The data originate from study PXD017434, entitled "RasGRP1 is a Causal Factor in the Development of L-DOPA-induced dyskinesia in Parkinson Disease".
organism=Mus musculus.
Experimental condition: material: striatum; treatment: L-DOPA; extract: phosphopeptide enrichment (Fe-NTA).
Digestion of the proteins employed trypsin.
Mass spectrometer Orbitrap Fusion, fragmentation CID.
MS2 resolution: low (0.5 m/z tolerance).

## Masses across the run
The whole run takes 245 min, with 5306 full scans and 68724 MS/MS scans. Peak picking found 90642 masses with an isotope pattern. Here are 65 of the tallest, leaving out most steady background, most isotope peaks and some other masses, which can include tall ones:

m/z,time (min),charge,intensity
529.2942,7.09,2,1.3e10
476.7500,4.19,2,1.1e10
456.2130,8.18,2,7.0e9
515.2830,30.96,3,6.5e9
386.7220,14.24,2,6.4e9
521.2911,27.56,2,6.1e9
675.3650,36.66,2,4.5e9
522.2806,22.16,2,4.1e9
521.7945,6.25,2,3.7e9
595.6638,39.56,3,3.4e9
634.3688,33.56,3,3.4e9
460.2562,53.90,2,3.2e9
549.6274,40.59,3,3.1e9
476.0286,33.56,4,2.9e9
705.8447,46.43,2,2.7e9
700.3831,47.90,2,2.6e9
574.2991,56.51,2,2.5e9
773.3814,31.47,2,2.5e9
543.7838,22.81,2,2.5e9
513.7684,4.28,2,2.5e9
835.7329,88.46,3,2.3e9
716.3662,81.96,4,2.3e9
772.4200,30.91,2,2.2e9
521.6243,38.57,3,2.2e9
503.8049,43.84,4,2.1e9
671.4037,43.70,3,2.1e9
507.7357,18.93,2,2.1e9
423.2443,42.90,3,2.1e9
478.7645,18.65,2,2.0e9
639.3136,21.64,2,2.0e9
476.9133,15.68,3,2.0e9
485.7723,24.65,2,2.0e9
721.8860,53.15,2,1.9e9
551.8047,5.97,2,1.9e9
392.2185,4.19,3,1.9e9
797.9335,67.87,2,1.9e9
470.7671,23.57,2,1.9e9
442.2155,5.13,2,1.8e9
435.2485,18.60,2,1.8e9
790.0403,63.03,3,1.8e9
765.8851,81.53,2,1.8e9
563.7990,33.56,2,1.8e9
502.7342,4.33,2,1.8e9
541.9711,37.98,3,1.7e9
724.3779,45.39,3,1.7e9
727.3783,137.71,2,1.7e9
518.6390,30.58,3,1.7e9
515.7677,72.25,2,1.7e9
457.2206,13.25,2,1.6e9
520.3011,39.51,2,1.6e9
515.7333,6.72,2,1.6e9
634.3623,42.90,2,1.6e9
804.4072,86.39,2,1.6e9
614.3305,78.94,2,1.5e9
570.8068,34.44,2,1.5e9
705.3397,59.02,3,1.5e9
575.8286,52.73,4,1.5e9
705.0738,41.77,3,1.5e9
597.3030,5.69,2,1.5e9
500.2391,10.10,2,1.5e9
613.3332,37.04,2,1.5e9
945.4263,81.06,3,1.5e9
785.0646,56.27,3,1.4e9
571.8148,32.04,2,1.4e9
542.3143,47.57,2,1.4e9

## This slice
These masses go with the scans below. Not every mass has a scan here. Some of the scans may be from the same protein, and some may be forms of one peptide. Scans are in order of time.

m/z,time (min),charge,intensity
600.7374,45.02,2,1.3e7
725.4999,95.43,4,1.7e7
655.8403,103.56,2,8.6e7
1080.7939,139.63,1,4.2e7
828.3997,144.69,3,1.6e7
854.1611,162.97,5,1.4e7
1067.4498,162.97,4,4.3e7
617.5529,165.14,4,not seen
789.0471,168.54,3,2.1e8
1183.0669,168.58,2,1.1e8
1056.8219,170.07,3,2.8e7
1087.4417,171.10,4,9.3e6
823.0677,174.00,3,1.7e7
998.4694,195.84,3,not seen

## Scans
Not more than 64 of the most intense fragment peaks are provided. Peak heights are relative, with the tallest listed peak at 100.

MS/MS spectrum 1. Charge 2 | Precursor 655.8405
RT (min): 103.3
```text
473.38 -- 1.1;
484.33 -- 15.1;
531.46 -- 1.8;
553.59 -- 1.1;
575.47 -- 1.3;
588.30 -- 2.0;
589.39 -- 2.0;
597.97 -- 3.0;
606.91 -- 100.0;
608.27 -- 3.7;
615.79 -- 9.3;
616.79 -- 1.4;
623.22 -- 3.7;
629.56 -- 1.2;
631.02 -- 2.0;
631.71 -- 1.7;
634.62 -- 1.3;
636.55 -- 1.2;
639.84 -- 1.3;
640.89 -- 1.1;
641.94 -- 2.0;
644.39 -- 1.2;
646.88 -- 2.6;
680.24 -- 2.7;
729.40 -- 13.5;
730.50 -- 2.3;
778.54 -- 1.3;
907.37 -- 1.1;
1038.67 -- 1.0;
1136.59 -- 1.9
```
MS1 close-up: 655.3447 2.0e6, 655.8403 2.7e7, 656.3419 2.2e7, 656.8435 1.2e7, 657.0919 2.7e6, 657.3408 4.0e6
Explained peaks: y4 484.33, parent-H3PO4++ 606.91, parent-H2O++ 646.88, b5-H3PO4 729.40, b5-H3PO4 13C 730.50, b8-H3PO4 1038.67
Ranked matches: {"[TMT6plex]-GIMES[Phospho]PIVR": "99%"}

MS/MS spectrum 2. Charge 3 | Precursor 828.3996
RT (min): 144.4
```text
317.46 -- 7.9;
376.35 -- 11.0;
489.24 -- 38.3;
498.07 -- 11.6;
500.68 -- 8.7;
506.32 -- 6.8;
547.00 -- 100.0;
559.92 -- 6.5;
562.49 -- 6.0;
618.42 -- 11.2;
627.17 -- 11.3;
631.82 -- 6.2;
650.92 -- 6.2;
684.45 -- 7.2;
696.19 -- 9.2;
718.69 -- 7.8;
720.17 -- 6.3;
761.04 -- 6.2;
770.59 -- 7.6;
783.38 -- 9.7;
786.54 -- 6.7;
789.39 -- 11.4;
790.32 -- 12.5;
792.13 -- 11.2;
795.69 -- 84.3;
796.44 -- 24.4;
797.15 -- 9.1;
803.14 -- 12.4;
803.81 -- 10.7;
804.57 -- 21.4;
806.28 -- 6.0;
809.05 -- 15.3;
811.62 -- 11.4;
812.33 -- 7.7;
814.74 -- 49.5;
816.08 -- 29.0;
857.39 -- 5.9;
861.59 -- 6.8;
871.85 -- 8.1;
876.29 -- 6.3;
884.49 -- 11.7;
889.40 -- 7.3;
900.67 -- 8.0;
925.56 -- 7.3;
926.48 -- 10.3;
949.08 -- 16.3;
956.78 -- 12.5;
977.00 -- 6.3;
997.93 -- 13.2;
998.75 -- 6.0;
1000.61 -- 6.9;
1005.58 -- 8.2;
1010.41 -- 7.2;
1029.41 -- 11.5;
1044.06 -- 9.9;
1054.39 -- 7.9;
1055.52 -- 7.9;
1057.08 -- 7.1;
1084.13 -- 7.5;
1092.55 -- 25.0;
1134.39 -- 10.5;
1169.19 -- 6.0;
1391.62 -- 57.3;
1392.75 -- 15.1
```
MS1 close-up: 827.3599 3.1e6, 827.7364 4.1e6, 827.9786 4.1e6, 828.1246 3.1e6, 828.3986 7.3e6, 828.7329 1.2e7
Explained peaks: y1 376.35, y2 489.24, y7-H3PO4++ or y6++ 498.07, y7++ 547.00, y3 618.42, y8++ 627.17, y9++ 684.45, b10++ 696.19, y11-H2O++ 783.38, parent-H3PO4+++ 795.69, y5-NH3 811.62, b14-H3PO4++ 884.49, b15-H3PO4++ 949.08, b15++ 997.93, b16-H3PO4++ 1005.58, b7 1029.41, b16++ 1054.39, y16++ 1084.13, y7 1092.55, b10 1391.62, b10 13C 1392.75
Ranked matches: {"[TMT6plex]-SPPEM[Oxidation]LESDC[Carbamidomethyl]PS[Phospho]PLELK[TMT6plex]": "99%"}

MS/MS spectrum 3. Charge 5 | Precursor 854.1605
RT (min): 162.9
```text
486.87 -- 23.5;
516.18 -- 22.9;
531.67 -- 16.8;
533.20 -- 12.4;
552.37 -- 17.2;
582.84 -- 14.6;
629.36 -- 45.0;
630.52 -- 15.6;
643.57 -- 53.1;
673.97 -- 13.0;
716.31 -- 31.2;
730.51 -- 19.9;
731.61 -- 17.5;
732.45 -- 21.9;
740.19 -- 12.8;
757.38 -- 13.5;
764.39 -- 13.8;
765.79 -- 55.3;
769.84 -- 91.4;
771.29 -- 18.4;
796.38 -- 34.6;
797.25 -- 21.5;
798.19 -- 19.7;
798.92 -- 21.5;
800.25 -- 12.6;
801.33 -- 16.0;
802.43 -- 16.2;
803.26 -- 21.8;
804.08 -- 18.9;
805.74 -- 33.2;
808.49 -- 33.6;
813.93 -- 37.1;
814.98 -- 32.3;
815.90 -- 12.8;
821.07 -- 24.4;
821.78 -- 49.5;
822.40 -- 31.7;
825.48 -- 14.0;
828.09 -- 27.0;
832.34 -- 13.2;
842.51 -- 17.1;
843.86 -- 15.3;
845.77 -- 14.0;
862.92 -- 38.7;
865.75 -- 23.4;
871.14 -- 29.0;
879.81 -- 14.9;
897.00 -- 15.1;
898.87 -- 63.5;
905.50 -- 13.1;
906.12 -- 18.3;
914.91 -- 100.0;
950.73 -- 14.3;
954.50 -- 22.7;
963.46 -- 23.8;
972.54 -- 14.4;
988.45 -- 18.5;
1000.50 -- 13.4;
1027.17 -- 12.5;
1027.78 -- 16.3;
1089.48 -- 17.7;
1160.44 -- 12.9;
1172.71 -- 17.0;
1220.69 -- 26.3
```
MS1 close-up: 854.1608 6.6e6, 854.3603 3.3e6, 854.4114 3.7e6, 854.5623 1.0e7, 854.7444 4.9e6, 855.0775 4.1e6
Explained peaks: b4 or y5-NH3 516.18, y5 533.20, b5 629.36, b5 13C 630.52, b6 730.51, y16++ 862.92, b8 972.54, y19++ 1027.78, y22++ 1220.69
Ranked matches: {"[TMT6plex]-AASGITNQMS[Phospho]IDELSPC[Carbamidomethyl]EEEAPSSPAEDEHNQN[Deamidated]GNLD": "55%", "[TMT6plex]-AASGITNQMS[Phospho]IDELSPC[Carbamidomethyl]EEEAPSSPAEDEHNQNGN[Deamidated]LD": "15%", "[TMT6plex]-AASGITNQMS[Phospho]IDELSPC[Carbamidomethyl]EEEAPSSPAEDEHN[Deamidated]QNGNLD": "5%"}

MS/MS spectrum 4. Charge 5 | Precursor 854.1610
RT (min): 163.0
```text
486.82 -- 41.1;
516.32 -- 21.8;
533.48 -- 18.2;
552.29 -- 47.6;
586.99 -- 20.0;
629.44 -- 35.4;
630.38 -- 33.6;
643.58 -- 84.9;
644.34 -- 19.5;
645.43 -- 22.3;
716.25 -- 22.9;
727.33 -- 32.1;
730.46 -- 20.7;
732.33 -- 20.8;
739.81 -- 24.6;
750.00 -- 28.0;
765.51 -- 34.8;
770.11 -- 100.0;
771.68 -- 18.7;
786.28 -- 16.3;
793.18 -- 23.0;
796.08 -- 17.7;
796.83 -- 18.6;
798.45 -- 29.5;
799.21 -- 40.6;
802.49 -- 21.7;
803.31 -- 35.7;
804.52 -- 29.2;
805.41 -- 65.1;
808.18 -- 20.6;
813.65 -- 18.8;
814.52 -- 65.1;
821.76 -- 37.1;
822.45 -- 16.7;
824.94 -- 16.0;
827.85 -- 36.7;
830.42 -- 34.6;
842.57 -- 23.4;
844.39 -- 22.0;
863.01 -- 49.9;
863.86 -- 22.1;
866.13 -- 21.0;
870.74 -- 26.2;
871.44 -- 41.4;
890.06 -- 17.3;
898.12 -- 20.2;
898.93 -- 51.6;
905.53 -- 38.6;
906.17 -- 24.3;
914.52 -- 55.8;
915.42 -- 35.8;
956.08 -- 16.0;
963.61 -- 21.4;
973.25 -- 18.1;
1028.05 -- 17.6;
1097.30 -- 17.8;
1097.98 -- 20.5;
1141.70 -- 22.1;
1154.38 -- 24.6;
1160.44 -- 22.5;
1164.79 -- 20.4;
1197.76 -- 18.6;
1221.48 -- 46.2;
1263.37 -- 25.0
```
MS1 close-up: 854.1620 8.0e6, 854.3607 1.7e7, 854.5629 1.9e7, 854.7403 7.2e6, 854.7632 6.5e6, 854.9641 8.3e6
Explained peaks: b4 516.32, b5 629.44, y13++ 727.33, b6 730.46, y15++ or b13++ 814.52, b7 844.39, y16++ 863.01
Ranked matches: {"[TMT6plex]-AASGITNQMS[Phospho]IDELSPC[Carbamidomethyl]EEEAPSSPAEDEHNQN[Deamidated]GNLD": "65%", "[TMT6plex]-AASGITNQMS[Phospho]IDELSPC[Carbamidomethyl]EEEAPSSPAEDEHNQNGN[Deamidated]LD": "15%", "[TMT6plex]-AASGITNQMS[Phospho]IDELSPC[Carbamidomethyl]EEEAPSSPAEDEHN[Deamidated]QNGNLD": "10%"}

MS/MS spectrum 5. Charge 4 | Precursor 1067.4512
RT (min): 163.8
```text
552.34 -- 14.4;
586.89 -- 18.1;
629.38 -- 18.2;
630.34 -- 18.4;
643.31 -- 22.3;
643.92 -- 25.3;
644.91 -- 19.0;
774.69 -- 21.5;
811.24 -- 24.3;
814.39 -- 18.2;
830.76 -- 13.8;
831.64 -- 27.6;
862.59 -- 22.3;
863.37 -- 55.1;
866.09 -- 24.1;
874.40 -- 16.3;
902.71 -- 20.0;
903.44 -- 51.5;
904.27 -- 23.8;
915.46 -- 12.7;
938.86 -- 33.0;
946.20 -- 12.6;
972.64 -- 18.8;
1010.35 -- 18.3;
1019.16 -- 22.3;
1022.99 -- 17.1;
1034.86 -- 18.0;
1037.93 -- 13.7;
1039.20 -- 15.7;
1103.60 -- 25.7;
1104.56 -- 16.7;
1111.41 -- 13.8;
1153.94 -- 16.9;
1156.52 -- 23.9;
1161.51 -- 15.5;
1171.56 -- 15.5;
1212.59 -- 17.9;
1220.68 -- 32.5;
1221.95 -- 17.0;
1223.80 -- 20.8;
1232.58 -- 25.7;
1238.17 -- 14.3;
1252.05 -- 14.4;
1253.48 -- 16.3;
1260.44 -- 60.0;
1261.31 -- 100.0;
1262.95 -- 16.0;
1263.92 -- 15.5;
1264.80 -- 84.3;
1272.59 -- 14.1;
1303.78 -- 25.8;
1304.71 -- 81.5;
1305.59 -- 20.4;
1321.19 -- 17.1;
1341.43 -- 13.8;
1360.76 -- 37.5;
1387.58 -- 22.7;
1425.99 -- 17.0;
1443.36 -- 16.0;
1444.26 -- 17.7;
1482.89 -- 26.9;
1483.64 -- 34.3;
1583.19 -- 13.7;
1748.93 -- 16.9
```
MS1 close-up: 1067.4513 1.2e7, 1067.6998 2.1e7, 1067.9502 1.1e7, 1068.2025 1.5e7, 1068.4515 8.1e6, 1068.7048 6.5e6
Explained peaks: b5 629.38, y6-H2O or y11++ 643.31, b8 972.64, b9 1103.60, b9 13C 1104.56, y10 1156.52, y22++ 1260.44, b11 1303.78, y24++ 1360.76, y26++ or b26-H2O++ 1482.89
Ranked matches: {"[TMT6plex]-AASGITNQMSIDELSPC[Carbamidomethyl]EEEAPS[Phospho]SPAEDEHNQN[Deamidated]GNLD": "50%", "[TMT6plex]-AASGITNQMSIDELSPC[Carbamidomethyl]EEEAPS[Phospho]SPAEDEHN[Deamidated]QNGNLD": "10%", "[TMT6plex]-AASGITNQMSIDELSPC[Carbamidomethyl]EEEAPS[Phospho]SPAEDEHNQNGN[Deamidated]LD": "10%"}

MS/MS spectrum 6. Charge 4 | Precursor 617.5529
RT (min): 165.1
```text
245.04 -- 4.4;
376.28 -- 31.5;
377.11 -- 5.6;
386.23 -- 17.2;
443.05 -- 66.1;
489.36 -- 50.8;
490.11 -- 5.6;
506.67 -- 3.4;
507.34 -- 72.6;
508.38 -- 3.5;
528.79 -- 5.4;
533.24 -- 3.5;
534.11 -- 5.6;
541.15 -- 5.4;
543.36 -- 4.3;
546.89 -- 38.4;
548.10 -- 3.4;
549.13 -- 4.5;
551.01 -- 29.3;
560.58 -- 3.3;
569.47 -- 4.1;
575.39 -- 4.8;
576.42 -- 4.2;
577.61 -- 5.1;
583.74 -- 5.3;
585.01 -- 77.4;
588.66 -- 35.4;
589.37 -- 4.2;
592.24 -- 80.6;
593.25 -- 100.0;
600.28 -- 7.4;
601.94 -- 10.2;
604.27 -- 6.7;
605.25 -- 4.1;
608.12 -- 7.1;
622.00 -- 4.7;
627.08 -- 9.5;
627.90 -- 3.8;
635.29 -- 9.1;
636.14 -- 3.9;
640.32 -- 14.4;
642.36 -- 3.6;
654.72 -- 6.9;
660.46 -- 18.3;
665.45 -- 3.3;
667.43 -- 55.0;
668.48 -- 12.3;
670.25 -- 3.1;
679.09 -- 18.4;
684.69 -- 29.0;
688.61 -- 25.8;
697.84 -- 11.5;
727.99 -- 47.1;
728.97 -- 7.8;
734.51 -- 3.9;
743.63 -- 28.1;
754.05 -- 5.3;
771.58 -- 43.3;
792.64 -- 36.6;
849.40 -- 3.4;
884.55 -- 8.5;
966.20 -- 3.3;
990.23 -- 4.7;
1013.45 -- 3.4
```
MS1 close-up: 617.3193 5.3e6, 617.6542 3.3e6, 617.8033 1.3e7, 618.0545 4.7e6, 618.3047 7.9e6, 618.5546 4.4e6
Against scan 2, this peptide measures about 15.99 Da lighter. The peaks in common include that scan's y1, y2, y7++, y8++ and y9++. Moved by the same mass, divided by the ion's charge: scan 2's b7 to 1013.45, b10++ to 688.61.
Explained peaks: y1 376.28, y1 13C 377.11, a2 or b5++ 386.23, y2 489.36, y7++ 546.89, b8++ 551.01, parent-H3PO4++++ 593.25, y8++ 627.08, y9-H3PO4++ 635.29, b4 640.32, y10-H3PO4++ 679.09, y9++ 684.69, b10++ 688.61, y10++ 727.99, y11-H3PO4++ 743.63, b12-H3PO4++ or b5 771.58, y11++ 792.64, b6 884.55, b7 1013.45
Ranked matches: {"[TMT6plex]-SPPEMLESDC[Carbamidomethyl]PS[Phospho]PLELK[TMT6plex]": "99%"}

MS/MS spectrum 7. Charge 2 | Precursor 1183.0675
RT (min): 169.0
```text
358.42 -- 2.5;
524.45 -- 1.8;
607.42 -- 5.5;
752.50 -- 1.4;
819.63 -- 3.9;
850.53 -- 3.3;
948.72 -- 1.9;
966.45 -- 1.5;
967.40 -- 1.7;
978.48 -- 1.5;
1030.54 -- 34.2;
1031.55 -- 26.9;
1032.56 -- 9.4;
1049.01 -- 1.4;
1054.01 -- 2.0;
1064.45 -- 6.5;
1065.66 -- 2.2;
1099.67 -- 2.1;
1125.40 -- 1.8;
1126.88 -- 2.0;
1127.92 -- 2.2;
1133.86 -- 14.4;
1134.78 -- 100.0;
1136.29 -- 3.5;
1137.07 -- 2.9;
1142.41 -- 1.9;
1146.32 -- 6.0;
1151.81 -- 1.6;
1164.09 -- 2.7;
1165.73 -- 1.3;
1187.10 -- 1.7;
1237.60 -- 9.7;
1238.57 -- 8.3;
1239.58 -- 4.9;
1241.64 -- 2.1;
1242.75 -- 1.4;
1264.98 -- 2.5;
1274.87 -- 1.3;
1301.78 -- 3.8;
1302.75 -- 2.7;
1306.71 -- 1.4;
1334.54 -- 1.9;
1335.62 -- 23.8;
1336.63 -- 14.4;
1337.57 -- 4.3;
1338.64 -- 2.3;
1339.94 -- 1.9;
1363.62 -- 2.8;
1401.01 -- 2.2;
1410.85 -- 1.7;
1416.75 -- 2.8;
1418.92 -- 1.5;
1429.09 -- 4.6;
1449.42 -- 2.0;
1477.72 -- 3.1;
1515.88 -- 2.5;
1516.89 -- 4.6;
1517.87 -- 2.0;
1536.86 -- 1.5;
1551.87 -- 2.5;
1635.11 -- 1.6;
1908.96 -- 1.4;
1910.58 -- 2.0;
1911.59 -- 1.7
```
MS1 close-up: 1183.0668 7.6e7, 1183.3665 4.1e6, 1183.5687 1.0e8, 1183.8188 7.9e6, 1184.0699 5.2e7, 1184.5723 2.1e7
Explained peaks: b1 358.42, b3-H3PO4 524.45, y5 607.42, b5-H3PO4 752.50, y7 819.63, b5 850.53, b7-H3PO4 966.45, y9 1030.54, y9 13C 1031.55, b7 1064.45, b8-H3PO4 1065.66, parent-H3PO4++ 1133.86, b10-H3PO4 1237.60, b10-H3PO4 13C 1238.57, y12 1301.78, y12 13C 1302.75, b10 1335.62, b10 13C 1336.63, y13 1416.75, y14 1515.88
Ranked matches: {"[TMT6plex]-QPS[Phospho]LDVDVGDPNPDVVSFR": "99%"}

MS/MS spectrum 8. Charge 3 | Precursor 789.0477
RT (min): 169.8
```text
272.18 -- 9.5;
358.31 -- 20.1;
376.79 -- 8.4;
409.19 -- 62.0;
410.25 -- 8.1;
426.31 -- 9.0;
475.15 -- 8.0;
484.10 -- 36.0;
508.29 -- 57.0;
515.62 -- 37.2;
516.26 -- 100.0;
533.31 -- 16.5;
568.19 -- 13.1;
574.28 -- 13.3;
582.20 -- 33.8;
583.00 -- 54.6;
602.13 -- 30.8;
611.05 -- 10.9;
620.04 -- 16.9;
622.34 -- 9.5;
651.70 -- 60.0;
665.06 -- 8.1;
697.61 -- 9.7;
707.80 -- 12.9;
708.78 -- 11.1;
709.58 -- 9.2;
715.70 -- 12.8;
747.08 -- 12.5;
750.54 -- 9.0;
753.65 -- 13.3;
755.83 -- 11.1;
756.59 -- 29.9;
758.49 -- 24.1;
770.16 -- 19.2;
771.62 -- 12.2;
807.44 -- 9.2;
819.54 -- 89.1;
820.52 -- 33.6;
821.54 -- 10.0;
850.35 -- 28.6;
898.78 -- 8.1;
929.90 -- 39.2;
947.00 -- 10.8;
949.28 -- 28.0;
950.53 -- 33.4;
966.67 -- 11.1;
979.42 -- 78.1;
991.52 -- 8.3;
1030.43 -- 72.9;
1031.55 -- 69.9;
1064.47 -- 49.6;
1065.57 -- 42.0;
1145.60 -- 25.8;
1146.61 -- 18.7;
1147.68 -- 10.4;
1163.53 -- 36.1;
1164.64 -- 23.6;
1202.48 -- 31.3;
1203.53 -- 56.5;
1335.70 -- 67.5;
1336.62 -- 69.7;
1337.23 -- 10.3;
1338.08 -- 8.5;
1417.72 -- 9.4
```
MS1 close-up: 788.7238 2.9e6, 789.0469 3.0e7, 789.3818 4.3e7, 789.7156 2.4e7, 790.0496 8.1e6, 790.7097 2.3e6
The same neutral mass as scan 7, in a different charge state. The peaks in common include scan 7's b1, b5, b7, b10, y7 and y9.
Explained peaks: b1 358.31, y3 409.19, y3 13C 410.25, y4 508.29, y9++ 516.26, b9++ 611.05, b3 622.34, y12++ 651.70, b11-H2O++ 707.80, parent-H3PO4+++ 756.59, y14++ 758.49, y7 819.54, y7 13C 820.52, b5 850.35, b15++ or b16-H3PO4++ 929.90, y17-H2O++ 947.00, b16++ 979.42, y9 1030.43, b7 1064.47, b7 13C 1065.57, y10 or b8-H2O 1145.60, b8 1163.53, b8 13C 1164.64, y11 1202.48, b10 1335.70, b10 13C 1336.62
Ranked matches: {"[TMT6plex]-QPS[Phospho]LDVDVGDPNPDVVSFR": "99%"}

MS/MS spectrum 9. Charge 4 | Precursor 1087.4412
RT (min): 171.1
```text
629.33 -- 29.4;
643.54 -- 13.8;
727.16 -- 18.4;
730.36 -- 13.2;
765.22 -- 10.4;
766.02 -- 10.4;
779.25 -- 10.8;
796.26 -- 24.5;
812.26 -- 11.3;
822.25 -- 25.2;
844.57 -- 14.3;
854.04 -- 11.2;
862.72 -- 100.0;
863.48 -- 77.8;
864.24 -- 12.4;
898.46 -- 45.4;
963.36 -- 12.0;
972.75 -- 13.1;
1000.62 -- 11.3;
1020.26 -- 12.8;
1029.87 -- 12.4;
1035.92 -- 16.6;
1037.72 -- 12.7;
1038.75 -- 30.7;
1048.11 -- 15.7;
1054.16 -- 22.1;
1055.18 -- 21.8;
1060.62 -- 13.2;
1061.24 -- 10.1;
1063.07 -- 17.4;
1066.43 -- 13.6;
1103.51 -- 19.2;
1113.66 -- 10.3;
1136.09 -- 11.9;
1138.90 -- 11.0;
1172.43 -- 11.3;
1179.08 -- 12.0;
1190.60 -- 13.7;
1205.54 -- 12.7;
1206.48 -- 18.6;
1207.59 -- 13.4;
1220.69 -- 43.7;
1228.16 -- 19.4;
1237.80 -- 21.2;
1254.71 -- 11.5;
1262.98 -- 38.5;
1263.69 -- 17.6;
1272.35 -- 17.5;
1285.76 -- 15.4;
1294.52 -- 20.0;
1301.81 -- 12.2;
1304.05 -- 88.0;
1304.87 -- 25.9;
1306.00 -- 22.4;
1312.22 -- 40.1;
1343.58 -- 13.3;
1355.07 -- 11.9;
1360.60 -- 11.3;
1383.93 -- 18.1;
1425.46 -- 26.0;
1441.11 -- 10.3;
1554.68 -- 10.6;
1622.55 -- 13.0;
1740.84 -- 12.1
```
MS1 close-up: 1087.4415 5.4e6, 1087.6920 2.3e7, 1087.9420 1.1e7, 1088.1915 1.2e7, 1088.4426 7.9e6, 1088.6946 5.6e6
Explained peaks: b5 629.33, b6 730.36, b7 844.57, parent-H3PO4++++ 1063.07, b9 1103.51, b10-H3PO4 or b19++ 1172.43, b21-H2O++ 1262.98, b21++ 1272.35, y23++ 1304.05, b23-H3PO4++ 1355.07, y24++ 1360.60, y25++ 1425.46, y28++ 1622.55, b14 1740.84
Ranked matches: {"[TMT6plex]-AASGITNQMS[Phospho]IDELSPC[Carbamidomethyl]EEEAPS[Phospho]SPAEDEHNQN[Deamidated]GNLD": "40%", "[TMT6plex]-AASGITNQMS[Phospho]IDELS[Phospho]PC[Carbamidomethyl]EEEAPSSPAEDEHNQNGNLD selected as M+1": "10%", "[TMT6plex]-AASGITNQMSIDELS[Phospho]PC[Carbamidomethyl]EEEAPSS[Phospho]PAEDEHNQNGNLD selected as M+1": "10%", "[TMT6plex]-AASGITNQMS[Phospho]IDELSPC[Carbamidomethyl]EEEAPS[Phospho]SPAEDEHN[Deamidated]QNGNLD": "10%"}

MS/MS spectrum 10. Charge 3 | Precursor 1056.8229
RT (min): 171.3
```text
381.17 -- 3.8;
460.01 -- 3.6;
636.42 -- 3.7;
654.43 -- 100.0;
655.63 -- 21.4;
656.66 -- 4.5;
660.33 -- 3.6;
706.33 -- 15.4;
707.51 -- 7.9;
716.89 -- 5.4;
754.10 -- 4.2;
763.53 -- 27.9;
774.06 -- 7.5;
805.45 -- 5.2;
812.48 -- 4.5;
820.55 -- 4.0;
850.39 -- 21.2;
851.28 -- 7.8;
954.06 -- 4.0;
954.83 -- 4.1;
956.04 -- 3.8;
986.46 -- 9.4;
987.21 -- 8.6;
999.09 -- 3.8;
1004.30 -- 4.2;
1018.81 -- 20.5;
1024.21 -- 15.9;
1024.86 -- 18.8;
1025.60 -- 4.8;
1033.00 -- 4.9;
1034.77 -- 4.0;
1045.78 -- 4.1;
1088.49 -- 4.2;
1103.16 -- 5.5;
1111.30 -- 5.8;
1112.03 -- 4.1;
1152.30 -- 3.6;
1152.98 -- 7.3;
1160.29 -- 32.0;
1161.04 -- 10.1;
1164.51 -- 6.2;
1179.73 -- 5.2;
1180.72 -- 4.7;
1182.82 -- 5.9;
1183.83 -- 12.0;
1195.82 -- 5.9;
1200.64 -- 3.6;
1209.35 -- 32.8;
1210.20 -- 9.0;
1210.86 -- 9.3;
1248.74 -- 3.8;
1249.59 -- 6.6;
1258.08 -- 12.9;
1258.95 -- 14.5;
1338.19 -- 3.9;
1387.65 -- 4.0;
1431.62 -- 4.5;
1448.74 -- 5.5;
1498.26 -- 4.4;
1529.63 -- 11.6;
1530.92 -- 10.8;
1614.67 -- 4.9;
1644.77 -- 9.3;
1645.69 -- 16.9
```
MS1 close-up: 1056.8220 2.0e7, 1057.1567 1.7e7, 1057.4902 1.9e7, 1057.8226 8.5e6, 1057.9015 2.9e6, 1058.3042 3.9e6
Explained peaks: y6-H2O 636.42, y6 654.43, y6 13C 655.63, b4-H3PO4 706.33, b4-H3PO4 13C 707.51, y15++ 820.55, y8 850.39, y8 13C 851.28, y18++ 954.06, b15-H2O++ 986.46, parent-H3PO4+++ 1024.21, b18-H3PO4++ 1111.30, b18++ 1160.29, b8-H3PO4 1164.51, y11 1179.73, y11 13C 1180.72, b20-H3PO4++ 1209.35, b20++ or b21-H3PO4++ 1258.08, y24++ 1338.19, b11-H3PO4 1431.62, b11 1529.63, b12 1644.77
Ranked matches: {"[TMT6plex]-TYET[Phospho]PPPS[Phospho]PGLDPTFSNQPVPPDAVR": "80%", "[TMT6plex]-T[Phospho]YETPPPS[Phospho]PGLDPTFSNQPVPPDAVR": "5%"}
The site of the modification is ambiguous.

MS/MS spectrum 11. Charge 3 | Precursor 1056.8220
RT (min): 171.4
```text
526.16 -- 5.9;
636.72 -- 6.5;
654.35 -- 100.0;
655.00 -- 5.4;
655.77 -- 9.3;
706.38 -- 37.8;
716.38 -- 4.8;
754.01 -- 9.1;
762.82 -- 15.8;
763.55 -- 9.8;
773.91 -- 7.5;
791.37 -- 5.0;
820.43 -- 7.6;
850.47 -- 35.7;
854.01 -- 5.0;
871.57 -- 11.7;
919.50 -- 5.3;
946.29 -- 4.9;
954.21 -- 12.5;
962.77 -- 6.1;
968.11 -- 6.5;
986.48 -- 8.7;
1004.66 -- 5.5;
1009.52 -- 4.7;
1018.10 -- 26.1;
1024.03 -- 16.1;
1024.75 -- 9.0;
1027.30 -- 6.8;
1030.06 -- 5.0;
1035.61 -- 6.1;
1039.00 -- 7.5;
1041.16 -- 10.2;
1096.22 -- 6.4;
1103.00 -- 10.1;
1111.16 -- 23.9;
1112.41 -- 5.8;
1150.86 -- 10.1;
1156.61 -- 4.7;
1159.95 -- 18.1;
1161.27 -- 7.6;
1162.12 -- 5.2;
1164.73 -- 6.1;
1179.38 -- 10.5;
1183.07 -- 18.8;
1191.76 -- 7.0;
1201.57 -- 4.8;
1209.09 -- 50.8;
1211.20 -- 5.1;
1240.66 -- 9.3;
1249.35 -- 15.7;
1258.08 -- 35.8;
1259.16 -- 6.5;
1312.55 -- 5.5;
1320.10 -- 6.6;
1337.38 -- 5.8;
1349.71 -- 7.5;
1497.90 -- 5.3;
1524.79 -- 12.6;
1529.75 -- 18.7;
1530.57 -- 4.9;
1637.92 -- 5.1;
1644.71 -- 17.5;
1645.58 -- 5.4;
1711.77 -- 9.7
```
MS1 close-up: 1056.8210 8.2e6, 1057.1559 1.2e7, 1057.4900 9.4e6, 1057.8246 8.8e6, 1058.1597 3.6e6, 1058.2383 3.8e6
Explained peaks: y6 654.35, b4-H3PO4 706.38, y14-H2O++ 754.01, y14++ 762.82, y15++ 820.43, y8 850.47, b13++ 871.57, y18++ 954.21, b15-H2O++ 986.48, b16-H2O++ 1030.06, b16++ 1039.00, b18-H3PO4++ 1111.16, b18++ 1159.95, y22++ 1183.07, b20++ 1258.08, b25++ 1497.90, y14 1524.79, b11 1529.75, b11 13C 1530.57, b12 1644.71, b12 13C 1645.58
Ranked matches: {"[TMT6plex]-TYET[Phospho]PPPS[Phospho]PGLDPTFSNQPVPPDAVR": "75%", "[TMT6plex]-T[Phospho]YETPPPS[Phospho]PGLDPTFSNQPVPPDAVR": "10%"}
The site of the modification is ambiguous.

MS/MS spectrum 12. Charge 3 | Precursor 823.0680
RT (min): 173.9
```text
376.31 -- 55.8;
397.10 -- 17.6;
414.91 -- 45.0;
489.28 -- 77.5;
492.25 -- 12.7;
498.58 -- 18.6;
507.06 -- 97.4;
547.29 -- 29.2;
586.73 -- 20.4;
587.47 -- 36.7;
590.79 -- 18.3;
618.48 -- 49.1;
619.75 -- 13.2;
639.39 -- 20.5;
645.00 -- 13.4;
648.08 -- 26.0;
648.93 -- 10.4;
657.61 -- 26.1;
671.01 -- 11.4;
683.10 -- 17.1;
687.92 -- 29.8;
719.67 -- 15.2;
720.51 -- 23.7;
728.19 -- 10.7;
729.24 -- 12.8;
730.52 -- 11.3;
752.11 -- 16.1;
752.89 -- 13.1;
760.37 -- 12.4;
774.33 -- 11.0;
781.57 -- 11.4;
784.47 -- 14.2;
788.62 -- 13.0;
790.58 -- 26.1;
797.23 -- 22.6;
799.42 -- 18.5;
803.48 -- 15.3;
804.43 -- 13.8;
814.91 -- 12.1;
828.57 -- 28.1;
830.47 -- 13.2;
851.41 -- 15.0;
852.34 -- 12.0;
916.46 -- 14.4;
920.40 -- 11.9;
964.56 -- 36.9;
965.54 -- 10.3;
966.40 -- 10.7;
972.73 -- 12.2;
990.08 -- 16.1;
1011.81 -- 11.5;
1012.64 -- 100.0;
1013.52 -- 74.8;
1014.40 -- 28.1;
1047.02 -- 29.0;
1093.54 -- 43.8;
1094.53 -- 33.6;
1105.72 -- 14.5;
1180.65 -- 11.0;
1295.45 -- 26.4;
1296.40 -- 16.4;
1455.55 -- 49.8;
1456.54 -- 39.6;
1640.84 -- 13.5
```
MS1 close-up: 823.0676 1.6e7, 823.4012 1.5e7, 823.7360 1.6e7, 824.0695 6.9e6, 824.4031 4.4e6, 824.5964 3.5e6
Relative to scan 2, this peptide measures about 15.99 Da lighter. Recurring here: that scan's y1, y2 and y3. Moved by the same mass, divided by the ion's charge: scan 2's b15++ to 990.08.
Explained peaks: y1 376.31, b1 397.10, y5++ 414.91, y2 489.28, y7++ 507.06, y8++ 586.73, b8++ 590.79, y3 618.48, b9-H2O++ 639.39, y10++ 687.92, b10++ or b11-H3PO4++ 728.19, parent-H3PO4+++ 790.58, y5 828.57, b5 851.41, b14-H2O++ 916.46, b6 964.56, b6 13C 965.54, b15++ 990.08, y7 1012.64, y7 13C 1013.52, b7 1093.54, b7 13C 1094.53, b8 1180.65, b9 1295.45, b9 13C 1296.40, b10 1455.55, b10 13C 1456.54
Ranked matches: {"[TMT6plex]-S[Phospho]PPEMLESDC[Carbamidomethyl]PSPLELK[TMT6plex]": "99%"}

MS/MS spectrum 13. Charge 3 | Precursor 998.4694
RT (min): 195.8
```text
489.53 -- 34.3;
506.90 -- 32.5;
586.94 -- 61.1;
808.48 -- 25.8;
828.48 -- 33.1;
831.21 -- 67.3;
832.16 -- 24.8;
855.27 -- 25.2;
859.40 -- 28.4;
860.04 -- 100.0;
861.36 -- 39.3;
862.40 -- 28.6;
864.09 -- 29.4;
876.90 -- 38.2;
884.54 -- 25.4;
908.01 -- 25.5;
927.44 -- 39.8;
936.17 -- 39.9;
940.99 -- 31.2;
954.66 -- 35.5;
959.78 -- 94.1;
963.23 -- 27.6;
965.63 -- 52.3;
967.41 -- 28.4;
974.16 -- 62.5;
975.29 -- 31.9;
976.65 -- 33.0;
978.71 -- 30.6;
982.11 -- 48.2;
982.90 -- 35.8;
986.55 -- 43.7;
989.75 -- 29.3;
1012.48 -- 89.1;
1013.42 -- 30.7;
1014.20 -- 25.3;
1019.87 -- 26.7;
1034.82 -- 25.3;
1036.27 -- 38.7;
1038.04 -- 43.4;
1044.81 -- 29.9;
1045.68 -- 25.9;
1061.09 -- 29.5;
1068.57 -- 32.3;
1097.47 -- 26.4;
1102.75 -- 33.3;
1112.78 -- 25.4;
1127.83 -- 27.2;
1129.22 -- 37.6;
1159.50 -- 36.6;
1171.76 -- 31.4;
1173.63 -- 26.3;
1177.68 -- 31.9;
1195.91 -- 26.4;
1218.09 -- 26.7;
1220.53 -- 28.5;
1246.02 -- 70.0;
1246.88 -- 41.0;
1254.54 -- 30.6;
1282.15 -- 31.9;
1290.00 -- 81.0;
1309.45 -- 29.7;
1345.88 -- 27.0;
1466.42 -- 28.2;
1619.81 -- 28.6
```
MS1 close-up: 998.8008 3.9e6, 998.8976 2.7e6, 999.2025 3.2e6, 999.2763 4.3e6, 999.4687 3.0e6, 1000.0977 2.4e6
Against scan 12, this peptide measures about 526.20 Da heavier. The peaks in common include that scan's y2, y5, y7, y7++ and y8++. Shifted by that mass: that scan's b7 to 1619.81 (b13 here).
Explained peaks: y2 489.53, y7++ 506.90, y8++ 586.94, y5 828.48, y19+++ 831.21, y20+++ 860.04, y22+++ 940.99, parent-H3PO4+++ 965.63, y7 1012.48, y7 13C 1013.42, b18-H3PO4++ 1034.82, y16++ 1036.27, y19++ 1246.02, y20++ 1290.00, b22++ 1309.45, y21++ 1345.88, b13 1619.81
Ranked matches: {"[Acetyl]-MELSPRS[Phospho]PPEMLESDC[Carbamidomethyl]PSPLELK[TMT6plex]": "75%", "[Acetyl]-MELS[Phospho]PRSPPEMLESDC[Carbamidomethyl]PSPLELK[TMT6plex]": "20%"}
The site of the modification is ambiguous.

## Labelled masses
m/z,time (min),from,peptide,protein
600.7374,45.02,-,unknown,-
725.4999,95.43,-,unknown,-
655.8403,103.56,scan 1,[TMT6plex]-GIMES[Phospho]PIVR,Mpp2
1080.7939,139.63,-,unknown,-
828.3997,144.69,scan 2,[TMT6plex]-SPPEM[Oxidation]LESDC[Carbamidomethyl]PS[Phospho]PLELK[TMT6plex],Pde1b
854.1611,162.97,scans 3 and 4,[TMT6plex]-AASGITNQMS[Phospho]IDELSPC[Carbamidomethyl]EEEAPSSPAEDEHNQN[Deamidated]GNLD (uncertain),Pde1b
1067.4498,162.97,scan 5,[TMT6plex]-AASGITNQMSIDELSPC[Carbamidomethyl]EEEAPS[Phospho]SPAEDEHNQN[Deamidated]GNLD (only a guess),"Pde1b, if the peptide is right"
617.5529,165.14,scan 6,[TMT6plex]-SPPEMLESDC[Carbamidomethyl]PS[Phospho]PLELK[TMT6plex],Pde1b
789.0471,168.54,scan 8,[TMT6plex]-QPS[Phospho]LDVDVGDPNPDVVSFR,Pde1b
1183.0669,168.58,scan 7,[TMT6plex]-QPS[Phospho]LDVDVGDPNPDVVSFR,Pde1b
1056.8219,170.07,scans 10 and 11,[TMT6plex]-TYET[Phospho]PPPS[Phospho]PGLDPTFSNQPVPPDAVR (site uncertain),Mpp2
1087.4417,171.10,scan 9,[TMT6plex]-AASGITNQMS[Phospho]IDELSPC[Carbamidomethyl]EEEAPS[Phospho]SPAEDEHNQN[Deamidated]GNLD (only a guess),"Pde1b, if the peptide is right"
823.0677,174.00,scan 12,[TMT6plex]-S[Phospho]PPEMLESDC[Carbamidomethyl]PSPLELK[TMT6plex],Pde1b
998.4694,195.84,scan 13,[Acetyl]-MELSPRS[Phospho]PPEMLESDC[Carbamidomethyl]PSPLELK[TMT6plex] (site uncertain),Pde1b

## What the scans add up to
- Scans 1, 10 and 11: 2 peptides of MAGUK p55 subfamily member 2 (Mpp2, Q9WV34). These scans cover residues 38-46 and 114-139 of its 552 residues.
- Scans 2, 4, 6, 7, 8, 12 and 13: 4 peptides of Dual specificity calcium/calmodulin-dependent 3',5'-cyclic nucleotide phosphodiesterase 1B (Pde1b, Q01065). These scans cover residues 1-23, 463-481 and 499-535 of its 535 residues. Scans 3, 5 and 9 may belong here too.